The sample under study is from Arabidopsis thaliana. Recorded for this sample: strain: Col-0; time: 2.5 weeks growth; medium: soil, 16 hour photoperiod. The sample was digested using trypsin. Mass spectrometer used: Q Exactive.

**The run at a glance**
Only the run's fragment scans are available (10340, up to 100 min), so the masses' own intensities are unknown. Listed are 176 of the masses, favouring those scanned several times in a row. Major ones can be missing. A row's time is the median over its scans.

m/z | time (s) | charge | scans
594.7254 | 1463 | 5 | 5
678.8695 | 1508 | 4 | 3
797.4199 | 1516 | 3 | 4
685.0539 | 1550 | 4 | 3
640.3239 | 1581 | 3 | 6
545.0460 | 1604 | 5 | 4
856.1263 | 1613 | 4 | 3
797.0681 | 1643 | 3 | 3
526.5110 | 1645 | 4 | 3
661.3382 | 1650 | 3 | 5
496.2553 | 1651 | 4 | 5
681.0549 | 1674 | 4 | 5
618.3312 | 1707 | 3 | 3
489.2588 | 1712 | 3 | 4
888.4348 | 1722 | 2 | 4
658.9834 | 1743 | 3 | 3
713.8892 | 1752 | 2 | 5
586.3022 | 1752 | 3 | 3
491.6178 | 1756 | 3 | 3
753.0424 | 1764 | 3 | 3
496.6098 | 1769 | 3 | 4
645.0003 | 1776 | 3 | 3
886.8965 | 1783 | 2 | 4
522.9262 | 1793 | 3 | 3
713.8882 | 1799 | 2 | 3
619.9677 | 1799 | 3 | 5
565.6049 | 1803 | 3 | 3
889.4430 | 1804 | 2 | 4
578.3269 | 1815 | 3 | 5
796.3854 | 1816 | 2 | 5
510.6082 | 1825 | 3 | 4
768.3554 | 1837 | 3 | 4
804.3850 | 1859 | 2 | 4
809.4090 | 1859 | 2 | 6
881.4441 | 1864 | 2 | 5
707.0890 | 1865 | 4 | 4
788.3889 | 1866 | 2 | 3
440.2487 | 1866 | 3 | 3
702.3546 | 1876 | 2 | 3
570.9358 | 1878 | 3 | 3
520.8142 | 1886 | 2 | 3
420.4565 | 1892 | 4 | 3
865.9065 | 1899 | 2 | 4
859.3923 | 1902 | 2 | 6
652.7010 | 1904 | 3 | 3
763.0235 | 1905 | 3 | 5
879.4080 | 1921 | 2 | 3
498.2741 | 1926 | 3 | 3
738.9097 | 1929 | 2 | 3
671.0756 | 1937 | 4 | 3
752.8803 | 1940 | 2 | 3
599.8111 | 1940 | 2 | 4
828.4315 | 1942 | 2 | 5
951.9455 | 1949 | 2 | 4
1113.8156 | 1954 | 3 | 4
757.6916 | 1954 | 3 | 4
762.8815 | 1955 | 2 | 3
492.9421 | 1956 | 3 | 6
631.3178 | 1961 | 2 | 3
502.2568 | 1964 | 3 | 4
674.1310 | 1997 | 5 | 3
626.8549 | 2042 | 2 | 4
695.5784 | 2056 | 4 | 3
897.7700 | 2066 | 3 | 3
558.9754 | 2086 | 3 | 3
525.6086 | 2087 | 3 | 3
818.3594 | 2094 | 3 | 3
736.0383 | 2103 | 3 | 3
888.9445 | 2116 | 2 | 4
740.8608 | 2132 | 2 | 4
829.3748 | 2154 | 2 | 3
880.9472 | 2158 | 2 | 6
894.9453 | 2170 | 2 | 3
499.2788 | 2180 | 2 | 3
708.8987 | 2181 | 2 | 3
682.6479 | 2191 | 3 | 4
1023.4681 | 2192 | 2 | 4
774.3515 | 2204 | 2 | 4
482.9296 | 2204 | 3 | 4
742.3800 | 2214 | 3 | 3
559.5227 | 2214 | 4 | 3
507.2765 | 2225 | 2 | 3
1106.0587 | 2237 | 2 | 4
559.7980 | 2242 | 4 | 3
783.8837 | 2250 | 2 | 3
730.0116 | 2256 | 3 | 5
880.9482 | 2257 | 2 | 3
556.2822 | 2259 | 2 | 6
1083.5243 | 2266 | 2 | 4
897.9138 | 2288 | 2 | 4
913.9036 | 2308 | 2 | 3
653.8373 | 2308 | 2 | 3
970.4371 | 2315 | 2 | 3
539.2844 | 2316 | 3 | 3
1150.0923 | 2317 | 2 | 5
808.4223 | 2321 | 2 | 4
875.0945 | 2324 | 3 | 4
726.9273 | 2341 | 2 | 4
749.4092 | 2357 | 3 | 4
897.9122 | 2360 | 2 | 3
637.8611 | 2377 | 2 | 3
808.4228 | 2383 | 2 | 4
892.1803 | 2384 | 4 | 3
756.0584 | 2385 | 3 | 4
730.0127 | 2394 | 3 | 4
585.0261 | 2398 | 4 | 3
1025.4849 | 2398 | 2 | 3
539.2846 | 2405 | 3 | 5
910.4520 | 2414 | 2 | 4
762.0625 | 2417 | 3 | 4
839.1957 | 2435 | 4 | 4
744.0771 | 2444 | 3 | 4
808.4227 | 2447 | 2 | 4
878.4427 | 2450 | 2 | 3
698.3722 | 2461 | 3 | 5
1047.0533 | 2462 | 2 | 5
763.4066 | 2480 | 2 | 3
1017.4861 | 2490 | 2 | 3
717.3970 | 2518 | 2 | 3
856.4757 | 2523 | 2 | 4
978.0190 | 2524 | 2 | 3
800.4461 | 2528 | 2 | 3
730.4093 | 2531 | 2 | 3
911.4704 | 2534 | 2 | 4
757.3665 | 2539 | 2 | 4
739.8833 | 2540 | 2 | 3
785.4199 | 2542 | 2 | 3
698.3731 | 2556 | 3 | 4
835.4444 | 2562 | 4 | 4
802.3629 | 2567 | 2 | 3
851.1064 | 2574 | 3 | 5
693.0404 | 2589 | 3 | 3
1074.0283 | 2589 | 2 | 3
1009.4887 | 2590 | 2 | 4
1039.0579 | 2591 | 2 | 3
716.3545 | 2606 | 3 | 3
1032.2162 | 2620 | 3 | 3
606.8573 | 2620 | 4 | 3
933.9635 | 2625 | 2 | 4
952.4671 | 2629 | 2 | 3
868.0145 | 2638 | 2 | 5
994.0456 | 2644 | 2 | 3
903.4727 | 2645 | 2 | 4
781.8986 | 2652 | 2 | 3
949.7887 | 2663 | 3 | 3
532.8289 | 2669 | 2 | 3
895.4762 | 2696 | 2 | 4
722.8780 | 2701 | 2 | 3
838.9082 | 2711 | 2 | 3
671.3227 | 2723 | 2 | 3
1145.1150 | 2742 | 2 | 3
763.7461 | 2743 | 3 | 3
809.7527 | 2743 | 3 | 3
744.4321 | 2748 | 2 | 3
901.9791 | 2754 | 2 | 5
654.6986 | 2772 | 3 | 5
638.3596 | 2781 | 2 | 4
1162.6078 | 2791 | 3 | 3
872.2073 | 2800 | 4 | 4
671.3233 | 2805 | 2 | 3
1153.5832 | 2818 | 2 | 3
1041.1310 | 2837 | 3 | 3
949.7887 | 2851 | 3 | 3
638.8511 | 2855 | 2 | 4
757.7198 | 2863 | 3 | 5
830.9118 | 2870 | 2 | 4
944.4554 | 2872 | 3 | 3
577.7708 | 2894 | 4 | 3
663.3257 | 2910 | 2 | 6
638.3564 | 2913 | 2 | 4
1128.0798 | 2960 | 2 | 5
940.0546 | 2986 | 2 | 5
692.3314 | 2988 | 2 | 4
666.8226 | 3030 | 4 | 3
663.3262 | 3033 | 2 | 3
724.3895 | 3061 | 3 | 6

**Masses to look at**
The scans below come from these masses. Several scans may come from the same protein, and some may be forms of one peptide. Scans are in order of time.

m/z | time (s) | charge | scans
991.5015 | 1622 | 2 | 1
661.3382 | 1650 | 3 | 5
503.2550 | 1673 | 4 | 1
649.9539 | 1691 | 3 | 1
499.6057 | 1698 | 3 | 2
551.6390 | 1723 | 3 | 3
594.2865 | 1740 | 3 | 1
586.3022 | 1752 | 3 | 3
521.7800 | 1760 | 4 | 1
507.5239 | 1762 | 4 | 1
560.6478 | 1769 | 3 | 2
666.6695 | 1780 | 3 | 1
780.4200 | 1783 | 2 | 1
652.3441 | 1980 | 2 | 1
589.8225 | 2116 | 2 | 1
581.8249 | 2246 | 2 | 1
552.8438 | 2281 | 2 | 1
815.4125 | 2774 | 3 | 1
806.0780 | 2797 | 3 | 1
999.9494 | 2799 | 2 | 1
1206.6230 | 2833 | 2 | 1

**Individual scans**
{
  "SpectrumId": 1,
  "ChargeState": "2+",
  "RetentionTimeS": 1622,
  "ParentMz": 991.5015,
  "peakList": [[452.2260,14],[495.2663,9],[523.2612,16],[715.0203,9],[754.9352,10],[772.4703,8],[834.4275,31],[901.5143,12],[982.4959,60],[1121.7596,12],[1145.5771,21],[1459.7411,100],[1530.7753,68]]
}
Ion assignments: 772.47 = y6; 901.51 = y7; 1145.58 = y9; 1459.74 = y12; 1530.78 = y13; 834.43 = y14++; 452.23 = b4; 523.26 = b5; 495.27 = a5; 982.50 = p-H2O++
Candidate sequences: {"VNTHASNLEDEKEVLQR": "90%"}
Source protein: MAR-binding filament-like protein 1 (MFP1, Q9LW85)

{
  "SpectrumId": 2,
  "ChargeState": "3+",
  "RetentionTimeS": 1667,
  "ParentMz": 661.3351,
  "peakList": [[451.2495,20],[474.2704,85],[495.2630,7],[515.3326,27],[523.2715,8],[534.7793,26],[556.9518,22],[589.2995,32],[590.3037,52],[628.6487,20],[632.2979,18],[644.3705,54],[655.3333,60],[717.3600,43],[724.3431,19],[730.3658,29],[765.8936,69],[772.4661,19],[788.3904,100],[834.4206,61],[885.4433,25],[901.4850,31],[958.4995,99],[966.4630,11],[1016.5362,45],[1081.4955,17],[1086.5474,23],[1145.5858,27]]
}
Same neutral mass as scan 1, at another charge. Recurring here: scan 1's b5, y6, y9 and y14++.
Ion assignments: 515.33 = y4; 644.37 = y5; 772.47 = y6; 1016.54 = y8; 1145.59 = y9; 730.37 = y12++; 765.89 = y13++; 834.42 = y14++; 590.30 = y15+++; 523.27 = b5; 724.34 = b7; 966.46 = b9; 1081.50 = b10; 655.33 = p-H2O+++
Candidate sequences: {"VNTHASNLEDEKEVLQR": "90%"}
Source protein: MAR-binding filament-like protein 1 (MFP1, Q9LW85)

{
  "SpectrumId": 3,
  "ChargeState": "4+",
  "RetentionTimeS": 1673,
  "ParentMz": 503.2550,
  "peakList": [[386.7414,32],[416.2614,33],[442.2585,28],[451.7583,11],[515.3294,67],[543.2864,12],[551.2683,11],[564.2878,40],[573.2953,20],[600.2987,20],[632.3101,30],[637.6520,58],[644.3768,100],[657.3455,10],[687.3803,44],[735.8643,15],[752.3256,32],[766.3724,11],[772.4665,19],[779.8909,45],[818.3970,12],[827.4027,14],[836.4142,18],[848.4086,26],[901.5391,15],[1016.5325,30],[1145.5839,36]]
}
Relative to scan 2, this peptide measures about 28.01 Da heavier. Shared peaks include that scan's y4, y5, y6, y8 and y9. Moved by the same mass, divided by the ion's charge: scan 2's y13++ to 779.89, y14++ to 848.41.
Ion assignments: 416.26 = y3; 515.33 = y4; 644.38 = y5; 772.47 = y6; 386.74 = y6++; 1016.53 = y8; 1145.58 = y9; 573.30 = y9++; 779.89 = y13++; 848.41 = y14++; 637.65 = y16+++; 752.33 = b7; 442.26 = y7-H2O++; 564.29 = y9-H2O++; 735.86 = y12-NH3++
Candidate sequences: {"VNTHAS(fo)NLEDEKEVLQR": "75%", "VNT(fo)HASNLEDEKEVLQR": "5%", "another sequence or form": "20%"}
Source protein: MAR-binding filament-like protein 1 (MFP1, Q9LW85), if the peptide is right

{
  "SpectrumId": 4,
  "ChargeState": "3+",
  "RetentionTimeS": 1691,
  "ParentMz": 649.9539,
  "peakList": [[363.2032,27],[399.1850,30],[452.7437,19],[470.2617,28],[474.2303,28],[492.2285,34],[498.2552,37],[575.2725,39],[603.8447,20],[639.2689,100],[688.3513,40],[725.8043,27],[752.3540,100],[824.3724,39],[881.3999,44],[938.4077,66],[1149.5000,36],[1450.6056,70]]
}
Ion assignments: 492.23 = y4; 639.27 = y5; 752.35 = y6; 881.40 = y7; 1450.61 = y12; 725.80 = y12++; 498.26 = b4; 824.37 = b7; 938.41 = b8; 575.27 = y5-CH4SO; 688.35 = y6-CH4SO
Candidate sequences: {"VNFHPNDNEELM(ox)ETDK": "90%"}
Source protein: Putative ion channel POLLUX-like 2 (At5g43745, Q940Y9)

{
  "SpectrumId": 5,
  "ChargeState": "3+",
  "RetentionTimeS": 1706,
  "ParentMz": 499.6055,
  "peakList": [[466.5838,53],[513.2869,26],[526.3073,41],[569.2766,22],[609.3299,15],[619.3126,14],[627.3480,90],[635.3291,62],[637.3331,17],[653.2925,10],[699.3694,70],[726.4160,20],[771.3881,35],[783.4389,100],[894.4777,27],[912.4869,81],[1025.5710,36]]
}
Ion assignments: 526.31 = y4; 627.35 = y5; 726.42 = y6; 783.44 = y7; 912.49 = y8; 1025.57 = y9; 513.29 = y9++; 635.33 = y11++; 699.37 = y12++; 466.58 = y12+++; 771.39 = b7; 619.31 = b11++; 609.33 = y5-H2O; 894.48 = y8-H2O
Candidate sequences: {"VKDELEGVTHELK": "99%"}
Source protein: MAR-binding filament-like protein 1 (MFP1, Q9LW85)

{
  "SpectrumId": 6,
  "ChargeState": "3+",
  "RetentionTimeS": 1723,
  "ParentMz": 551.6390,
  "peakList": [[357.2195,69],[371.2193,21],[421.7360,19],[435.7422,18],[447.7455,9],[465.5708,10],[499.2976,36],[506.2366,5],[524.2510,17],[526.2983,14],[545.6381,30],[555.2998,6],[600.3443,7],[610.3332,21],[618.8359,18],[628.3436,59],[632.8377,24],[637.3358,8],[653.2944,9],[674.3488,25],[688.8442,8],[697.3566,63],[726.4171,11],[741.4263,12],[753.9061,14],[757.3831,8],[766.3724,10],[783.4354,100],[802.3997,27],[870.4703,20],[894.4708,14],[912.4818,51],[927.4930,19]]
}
Relative to scan 5, this peptide measures about 156.10 Da heavier. Recurring here: scan 5's y4, y6, y7 and y8. Moved by the same mass, divided by the ion's charge: scan 5's b7 to 927.49 (b8 here), b11++ to 697.36 (b12++ here).
Ion assignments: 526.30 = y4; 726.42 = y6; 783.44 = y7; 912.48 = y8; 499.30 = b4; 628.34 = b5; 741.43 = b6; 371.22 = b6++; 870.47 = b7; 435.74 = b7++; 927.49 = b8; 632.84 = b11++; 697.36 = b12++; 753.91 = b13++; 894.47 = y8-H2O; 447.75 = y8-H2O++; 610.33 = b5-H2O; 555.30 = b10-H2O++; 688.84 = b12-NH3++; 600.34 = a5; 545.64 = p-H2O+++
Candidate sequences: {"RVKDELEGVTHELK": "99%"}
Source protein: MAR-binding filament-like protein 1 (MFP1, Q9LW85)

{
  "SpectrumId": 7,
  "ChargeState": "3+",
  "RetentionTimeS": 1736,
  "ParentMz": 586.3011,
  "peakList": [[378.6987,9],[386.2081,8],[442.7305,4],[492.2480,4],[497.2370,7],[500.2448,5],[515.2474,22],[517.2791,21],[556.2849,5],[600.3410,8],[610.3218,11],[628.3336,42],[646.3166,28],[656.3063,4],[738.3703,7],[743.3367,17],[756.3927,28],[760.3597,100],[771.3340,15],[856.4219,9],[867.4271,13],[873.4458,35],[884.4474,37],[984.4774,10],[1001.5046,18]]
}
Ion assignments: 517.28 = y4; 646.32 = y5; 760.36 = y6; 873.45 = y7; 1001.50 = y8; 386.21 = b3; 515.25 = b4; 628.33 = b5; 756.39 = b6; 378.70 = b6++; 884.45 = b7; 442.73 = b7++; 500.24 = y4-NH3; 743.34 = y6-NH3; 856.42 = y7-NH3; 984.48 = y8-NH3; 492.25 = y8-H2O++; 497.24 = b4-H2O; 610.32 = b5-H2O; 867.43 = b7-NH3; 600.34 = a5
Candidate sequences: {"KEQEIQQLNENLDR": "99%"}
Source protein: MAR-binding filament-like protein 1 (MFP1, Q9LW85)

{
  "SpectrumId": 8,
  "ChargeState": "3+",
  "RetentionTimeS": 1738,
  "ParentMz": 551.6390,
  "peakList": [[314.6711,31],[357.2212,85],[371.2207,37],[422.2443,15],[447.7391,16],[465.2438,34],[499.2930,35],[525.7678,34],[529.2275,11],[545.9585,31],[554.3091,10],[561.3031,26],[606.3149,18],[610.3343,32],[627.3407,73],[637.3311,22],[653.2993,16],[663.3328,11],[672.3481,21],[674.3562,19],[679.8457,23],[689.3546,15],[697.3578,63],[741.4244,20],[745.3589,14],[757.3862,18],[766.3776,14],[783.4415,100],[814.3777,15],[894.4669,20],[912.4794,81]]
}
Same precursor as scan 6 and at about the same time. The peaks in common include scan 6's b4, b6, b6++, b12++, y7 and y8.
Ion assignments: 627.34 = y5; 783.44 = y7; 912.48 = y8; 499.29 = b4; 314.67 = b5++; 741.42 = b6; 371.22 = b6++; 697.36 = b12++; 894.47 = y8-H2O; 447.74 = y8-H2O++; 610.33 = b5-H2O; 545.96 = p-NH3+++
Candidate sequences: {"RVKDELEGVTHELK": "90%"}
Source protein: MAR-binding filament-like protein 1 (MFP1, Q9LW85)

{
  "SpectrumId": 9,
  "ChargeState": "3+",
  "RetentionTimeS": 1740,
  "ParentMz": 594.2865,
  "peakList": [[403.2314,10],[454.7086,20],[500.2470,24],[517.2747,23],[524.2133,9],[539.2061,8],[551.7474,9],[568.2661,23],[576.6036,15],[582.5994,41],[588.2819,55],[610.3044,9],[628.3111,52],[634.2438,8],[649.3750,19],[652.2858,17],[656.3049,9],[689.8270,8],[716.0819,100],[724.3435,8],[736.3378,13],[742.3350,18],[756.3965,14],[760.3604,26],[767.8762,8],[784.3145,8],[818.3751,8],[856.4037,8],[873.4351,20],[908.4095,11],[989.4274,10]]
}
Against scan 7, this peptide measures about 23.96 Da heavier. The peaks in common include that scan's y4 and y6. Shifted by that mass, divided by the ion's charge: scan 7's b4 to 539.21, b5 to 652.29, b7 to 908.41, b7++ to 454.71.
Ion assignments: 403.23 = y3; 517.27 = y4; 760.36 = y6; 539.21 = b4; 652.29 = b5; 908.41 = b7; 454.71 = b7++; 568.27 = b9++; 500.25 = y4-NH3; 628.31 = y5-H2O; 588.28 = p-H2O+++
Candidate sequences: {"KEQEIQQLNENLDR and an aluminium ion in place of three protons (+23.958 Da), position not fixed by the fragments": "90%"}
Source protein: MAR-binding filament-like protein 1 (MFP1, Q9LW85)

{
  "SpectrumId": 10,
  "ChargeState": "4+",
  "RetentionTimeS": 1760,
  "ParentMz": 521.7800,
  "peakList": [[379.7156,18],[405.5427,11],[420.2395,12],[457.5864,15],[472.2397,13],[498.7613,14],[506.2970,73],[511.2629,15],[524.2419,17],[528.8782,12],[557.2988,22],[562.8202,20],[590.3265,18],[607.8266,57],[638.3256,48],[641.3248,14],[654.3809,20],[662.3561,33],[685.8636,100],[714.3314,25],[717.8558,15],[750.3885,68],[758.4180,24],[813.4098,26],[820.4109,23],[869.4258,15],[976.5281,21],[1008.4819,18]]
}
Ion assignments: 420.24 = y4; 976.53 = y8; 557.30 = y9++; 607.83 = y10++; 405.54 = y10+++; 685.86 = y12++; 457.59 = y12+++; 750.39 = y13++; 662.36 = y17+++; 472.24 = b4
Candidate sequences: {"VKDELEGVTHELK(cam)ESSVK": "25%", "another sequence or form": "75%"}
Source protein: MAR-binding filament-like protein 1 (MFP1, Q9LW85), if the peptide is right

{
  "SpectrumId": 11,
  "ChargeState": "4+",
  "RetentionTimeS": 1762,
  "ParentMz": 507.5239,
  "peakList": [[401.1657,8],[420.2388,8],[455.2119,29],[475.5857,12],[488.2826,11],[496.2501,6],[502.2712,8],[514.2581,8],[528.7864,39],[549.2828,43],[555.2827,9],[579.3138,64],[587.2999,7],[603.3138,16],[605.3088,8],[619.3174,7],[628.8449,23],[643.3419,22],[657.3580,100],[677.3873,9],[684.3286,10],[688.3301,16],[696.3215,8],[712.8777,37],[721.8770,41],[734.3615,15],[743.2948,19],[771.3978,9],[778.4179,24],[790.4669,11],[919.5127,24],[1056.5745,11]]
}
Against scan 5, the neutral mass is about 530.27 Da heavier. Shared peaks include scan 5's b7 and b11++. Moved by the same mass, divided by the ion's charge: that scan's y4 to 1056.57 (y9 here), y9++ to 778.42 (y14++ here), y12+++ to 643.34 (y17+++ here).
Ion assignments: 420.24 = y4; 549.28 = y5; 677.39 = y6; 790.47 = y7; 919.51 = y8; 1056.57 = y9; 528.79 = y9++; 579.31 = y10++; 628.84 = y11++; 657.36 = y12++; 721.88 = y13++; 778.42 = y14++; 643.34 = y17+++; 771.40 = b7; 619.32 = b11++; 712.88 = y13-H2O++; 455.21 = b4-NH3
Candidate sequences: {"VKDELEGVTHELKESSVK": "99%"}
Source protein: MAR-binding filament-like protein 1 (MFP1, Q9LW85)

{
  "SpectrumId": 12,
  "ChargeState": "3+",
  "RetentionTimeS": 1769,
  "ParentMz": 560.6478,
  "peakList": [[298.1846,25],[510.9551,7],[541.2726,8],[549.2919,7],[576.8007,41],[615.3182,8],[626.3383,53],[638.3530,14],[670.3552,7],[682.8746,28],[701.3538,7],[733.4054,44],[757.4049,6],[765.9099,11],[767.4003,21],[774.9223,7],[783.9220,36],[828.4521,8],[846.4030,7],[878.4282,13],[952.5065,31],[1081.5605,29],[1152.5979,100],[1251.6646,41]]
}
Ion assignments: 638.35 = y5; 767.40 = y6; 952.51 = y7; 1081.56 = y8; 541.27 = y8++; 1152.60 = y9; 576.80 = y9++; 1251.66 = y10; 626.34 = y10++; 682.87 = y11++; 733.41 = y12++; 783.92 = y13++; 774.92 = y13-H2O++
Candidate sequences: {"ITTLVAEK(cam)ESYIQK": "75%", "another sequence or form": "25%"}
Source protein: MAR-binding filament-like protein 1 (MFP1, Q9LW85), if the peptide is right

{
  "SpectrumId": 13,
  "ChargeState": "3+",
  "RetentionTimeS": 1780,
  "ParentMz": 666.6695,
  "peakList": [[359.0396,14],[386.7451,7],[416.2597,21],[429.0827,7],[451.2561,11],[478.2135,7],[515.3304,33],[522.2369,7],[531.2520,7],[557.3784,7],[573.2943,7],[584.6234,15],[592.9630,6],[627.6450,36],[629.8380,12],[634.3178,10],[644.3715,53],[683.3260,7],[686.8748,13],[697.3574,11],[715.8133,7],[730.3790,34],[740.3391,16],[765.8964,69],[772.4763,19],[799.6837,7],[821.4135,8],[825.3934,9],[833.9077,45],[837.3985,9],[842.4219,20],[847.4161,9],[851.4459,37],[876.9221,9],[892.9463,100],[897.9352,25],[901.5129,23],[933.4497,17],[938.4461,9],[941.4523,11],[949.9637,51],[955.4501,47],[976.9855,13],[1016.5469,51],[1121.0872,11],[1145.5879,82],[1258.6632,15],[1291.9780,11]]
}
Against scan 1, the neutral mass is about 16.00 Da heavier. The peaks in common include that scan's y6, y7 and y9. Moved by the same mass, divided by the ion's charge: scan 1's y14++ to 842.42.
Ion assignments: 416.26 = y3; 515.33 = y4; 644.37 = y5; 772.48 = y6; 386.75 = y6++; 901.51 = y7; 451.26 = y7++; 1016.55 = y8; 1145.59 = y9; 573.29 = y9++; 1258.66 = y10; 629.84 = y10++; 730.38 = y12++; 765.90 = y13++; 842.42 = y14++; 892.95 = y15++; 949.96 = y16++; 740.34 = b7; 833.91 = y14-NH3++; 941.45 = y16-NH3++; 522.24 = b5-NH3
Candidate sequences: {"VNTH(ox)ASNLEDEKEVLQR": "90%"}
Source protein: MAR-binding filament-like protein 1 (MFP1, Q9LW85)

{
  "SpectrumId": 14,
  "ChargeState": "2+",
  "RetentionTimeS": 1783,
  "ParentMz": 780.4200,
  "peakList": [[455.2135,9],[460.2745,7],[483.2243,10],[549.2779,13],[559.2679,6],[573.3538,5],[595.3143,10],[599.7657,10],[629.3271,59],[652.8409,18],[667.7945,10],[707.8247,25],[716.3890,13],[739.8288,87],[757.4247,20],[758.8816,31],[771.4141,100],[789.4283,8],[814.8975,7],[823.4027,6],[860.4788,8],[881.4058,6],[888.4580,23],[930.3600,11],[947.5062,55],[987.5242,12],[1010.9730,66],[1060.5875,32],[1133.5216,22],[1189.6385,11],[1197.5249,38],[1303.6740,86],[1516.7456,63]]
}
Ion assignments: 460.27 = y4; 573.35 = y5; 789.43 = y7; 860.48 = y8; 947.51 = y9; 1060.59 = y10; 1189.64 = y11; 595.31 = y11++; 1303.67 = y12; 716.39 = y13++; 771.41 = b7; 483.22 = b4-NH3
Candidate sequences: {"QKNEISASELALEK": "99%"}
Source protein: MAR-binding filament-like protein 1 (MFP1, Q9LW85)

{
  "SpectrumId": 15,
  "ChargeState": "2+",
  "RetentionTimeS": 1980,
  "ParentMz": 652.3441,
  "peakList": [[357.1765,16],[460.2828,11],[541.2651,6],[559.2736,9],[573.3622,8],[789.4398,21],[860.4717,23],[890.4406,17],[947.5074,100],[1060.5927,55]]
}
Compared with scan 14, this peptide measures about 256.15 Da lighter. The peaks in common include scan 14's y4, y5, y7, y8, y9 and y10.
Ion assignments: 460.28 = y4; 573.36 = y5; 789.44 = y7; 860.47 = y8; 947.51 = y9; 1060.59 = y10; 357.18 = b3
Candidate sequences: {"NEISASELALEK": "99%"}
Source protein: MAR-binding filament-like protein 1 (MFP1, Q9LW85)

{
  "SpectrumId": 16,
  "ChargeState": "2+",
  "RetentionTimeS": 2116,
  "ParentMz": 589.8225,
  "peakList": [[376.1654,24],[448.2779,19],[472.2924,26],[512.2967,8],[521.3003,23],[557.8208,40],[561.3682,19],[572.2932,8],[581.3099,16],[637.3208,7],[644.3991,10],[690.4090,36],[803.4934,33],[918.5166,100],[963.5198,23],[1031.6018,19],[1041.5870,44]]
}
Ion assignments: 448.28 = y4; 561.37 = y5; 690.41 = y6; 803.49 = y7; 918.52 = y8; 1031.60 = y9; 557.82 = p-CH4SO++; 581.31 = p-NH3++
Candidate sequences: {"M(ox)LDIELTTVK": "99%"}
Source protein: MAR-binding filament-like protein 1 (MFP1, Q9LW85)

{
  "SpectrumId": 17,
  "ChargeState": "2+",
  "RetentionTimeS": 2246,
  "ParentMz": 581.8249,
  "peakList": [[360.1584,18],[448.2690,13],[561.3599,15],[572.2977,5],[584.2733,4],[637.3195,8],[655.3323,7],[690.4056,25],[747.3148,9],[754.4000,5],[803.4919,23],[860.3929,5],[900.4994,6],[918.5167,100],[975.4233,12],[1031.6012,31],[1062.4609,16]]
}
Relative to scan 16, the neutral mass is about 16.00 Da lighter. Recurring here: that scan's y4, y5, y6, y7, y8 and y9.
Ion assignments: 448.27 = y4; 561.36 = y5; 690.41 = y6; 803.49 = y7; 918.52 = y8; 1031.60 = y9; 360.16 = b3; 900.50 = y8-H2O; 584.27 = b5-H2O
Candidate sequences: {"MLDIELTTVK": "99%"}
Source protein: MAR-binding filament-like protein 1 (MFP1, Q9LW85)

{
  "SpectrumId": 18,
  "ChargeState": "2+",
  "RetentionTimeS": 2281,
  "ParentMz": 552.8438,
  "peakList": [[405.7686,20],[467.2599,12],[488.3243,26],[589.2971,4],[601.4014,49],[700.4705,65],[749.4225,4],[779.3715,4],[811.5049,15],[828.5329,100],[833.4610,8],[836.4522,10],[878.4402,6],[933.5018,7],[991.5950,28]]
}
Ion assignments: 488.32 = y4; 601.40 = y5; 700.47 = y6; 828.53 = y7; 991.60 = y8; 811.50 = y7-NH3; 405.77 = y7-H2O++
Candidate sequences: {"IYQVLTVLR": "99%"}
Source protein: Putative DUF21 domain-containing protein At3g13070, chloroplastic (CBSDUFCH1, Q9LK65)

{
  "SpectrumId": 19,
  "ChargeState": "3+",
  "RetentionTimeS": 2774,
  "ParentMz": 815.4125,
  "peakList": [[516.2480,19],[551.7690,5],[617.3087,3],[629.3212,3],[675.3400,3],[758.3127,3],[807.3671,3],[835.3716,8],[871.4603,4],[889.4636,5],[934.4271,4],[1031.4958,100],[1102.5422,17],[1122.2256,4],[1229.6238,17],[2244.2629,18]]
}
Ion assignments: 617.31 = y5; 835.37 = y6; 934.43 = y7; 1031.50 = y8; 516.25 = y8++; 1102.54 = y9; 551.77 = y9++; 889.46 = b8; 1229.62 = b12; 629.32 = b6-H2O; 871.46 = b8-H2O; 758.31 = PVW(diox)NND internal
Candidate sequences: {"TLFGIDIEPADGLAPVW(diox)NNDVR": "40%", "another sequence or form": "60%"}
Source protein: Organellar oligopeptidase A, chloroplastic/mitochondrial (OOP, Q94AM1), if the peptide is right

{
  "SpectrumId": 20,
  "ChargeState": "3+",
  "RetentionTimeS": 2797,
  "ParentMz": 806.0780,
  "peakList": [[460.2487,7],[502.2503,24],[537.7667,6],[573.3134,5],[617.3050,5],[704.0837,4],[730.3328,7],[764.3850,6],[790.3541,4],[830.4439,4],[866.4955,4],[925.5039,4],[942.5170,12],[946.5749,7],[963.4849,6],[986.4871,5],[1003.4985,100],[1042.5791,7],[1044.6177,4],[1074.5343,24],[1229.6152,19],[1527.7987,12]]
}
Ion assignments: 617.31 = y5; 1003.50 = y8; 502.25 = y8++; 1074.53 = y9; 537.77 = y9++; 764.39 = y14++; 1229.62 = b12; 790.35 = y6-NH3; 986.49 = y8-NH3
Candidate sequences: {"TLFGIDIEPADGLAPVW(kyn)NNDVR": "40%", "another sequence or form": "60%"}
Source protein: Organellar oligopeptidase A, chloroplastic/mitochondrial (OOP, Q94AM1), if the peptide is right

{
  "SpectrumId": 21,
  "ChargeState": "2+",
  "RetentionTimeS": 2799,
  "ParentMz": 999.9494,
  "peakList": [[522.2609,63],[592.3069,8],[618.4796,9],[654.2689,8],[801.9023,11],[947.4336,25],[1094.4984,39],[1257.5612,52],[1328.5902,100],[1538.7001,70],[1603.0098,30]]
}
Ion assignments: 522.26 = y4; 947.43 = y7; 1094.50 = y8; 1257.56 = y9; 1328.59 = y10; 654.27 = b7-NH3
Candidate sequences: {"DSSGNPIAYFYFDPYSR": "90%"}
Source protein: Organellar oligopeptidase A, chloroplastic/mitochondrial (OOP, Q94AM1)

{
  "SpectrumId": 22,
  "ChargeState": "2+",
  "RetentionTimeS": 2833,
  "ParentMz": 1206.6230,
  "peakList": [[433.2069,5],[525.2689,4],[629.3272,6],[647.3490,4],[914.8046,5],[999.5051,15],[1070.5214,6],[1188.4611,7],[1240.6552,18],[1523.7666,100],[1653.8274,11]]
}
Ion assignments: 999.51 = y8; 1070.52 = y9; 1240.66 = y11; 1523.77 = y14; 647.35 = b6; 629.33 = b6-H2O; 433.21 = FGID internal; 525.27 = PADGLA internal
Candidate sequences: {"TLFGIDIEPADGLAPVWNNDVR": "60%", "another sequence or form": "40%"}
Source protein: Organellar oligopeptidase A, chloroplastic/mitochondrial (OOP, Q94AM1), if the peptide is right

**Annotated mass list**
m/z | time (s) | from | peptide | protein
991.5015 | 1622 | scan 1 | VNTHASNLEDEKEVLQR | MFP1
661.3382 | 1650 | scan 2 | VNTHASNLEDEKEVLQR | MFP1
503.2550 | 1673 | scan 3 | VNTHAS(fo)NLEDEKEVLQR (uncertain) | MFP1, if the peptide is right
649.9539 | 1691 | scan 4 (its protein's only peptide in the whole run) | VNFHPNDNEELM(ox)ETDK | At5g43745 (rests on one peptide)
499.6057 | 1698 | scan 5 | VKDELEGVTHELK | MFP1
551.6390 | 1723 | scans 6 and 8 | RVKDELEGVTHELK | MFP1
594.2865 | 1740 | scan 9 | KEQEIQQLNENLDR and an aluminium ion in place of three protons (+23.958 Da), position not fixed by the fragments | MFP1
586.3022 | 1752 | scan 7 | KEQEIQQLNENLDR | MFP1
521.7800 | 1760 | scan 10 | VKDELEGVTHELK(cam)ESSVK (only a guess) | MFP1, if the peptide is right
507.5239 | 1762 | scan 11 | VKDELEGVTHELKESSVK | MFP1
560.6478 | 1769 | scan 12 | ITTLVAEK(cam)ESYIQK (uncertain) | MFP1, if the peptide is right
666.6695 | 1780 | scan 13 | VNTH(ox)ASNLEDEKEVLQR | MFP1
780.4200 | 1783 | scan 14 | QKNEISASELALEK | MFP1
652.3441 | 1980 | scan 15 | NEISASELALEK | MFP1
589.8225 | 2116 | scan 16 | M(ox)LDIELTTVK | MFP1
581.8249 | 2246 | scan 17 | MLDIELTTVK | MFP1
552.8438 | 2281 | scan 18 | IYQVLTVLR | CBSDUFCH1
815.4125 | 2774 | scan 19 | TLFGIDIEPADGLAPVW(diox)NNDVR (only a guess) | OOP, if the peptide is right
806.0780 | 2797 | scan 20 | TLFGIDIEPADGLAPVW(kyn)NNDVR (only a guess) | OOP, if the peptide is right
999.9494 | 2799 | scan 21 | DSSGNPIAYFYFDPYSR | OOP
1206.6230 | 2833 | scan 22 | TLFGIDIEPADGLAPVWNNDVR (uncertain) | OOP, if the peptide is right

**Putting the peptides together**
- Scans 1, 2, 5, 6, 7, 8, 9, 11, 13, 14, 15, 16 and 17: 8 peptides of MAR-binding filament-like protein 1 (MFP1, Q9LW85). These scans cover residues 390-403, 428-437, 501-514, 519-537 and 618-634 of its 726 residues. Scans 3, 10 and 12 may belong here too.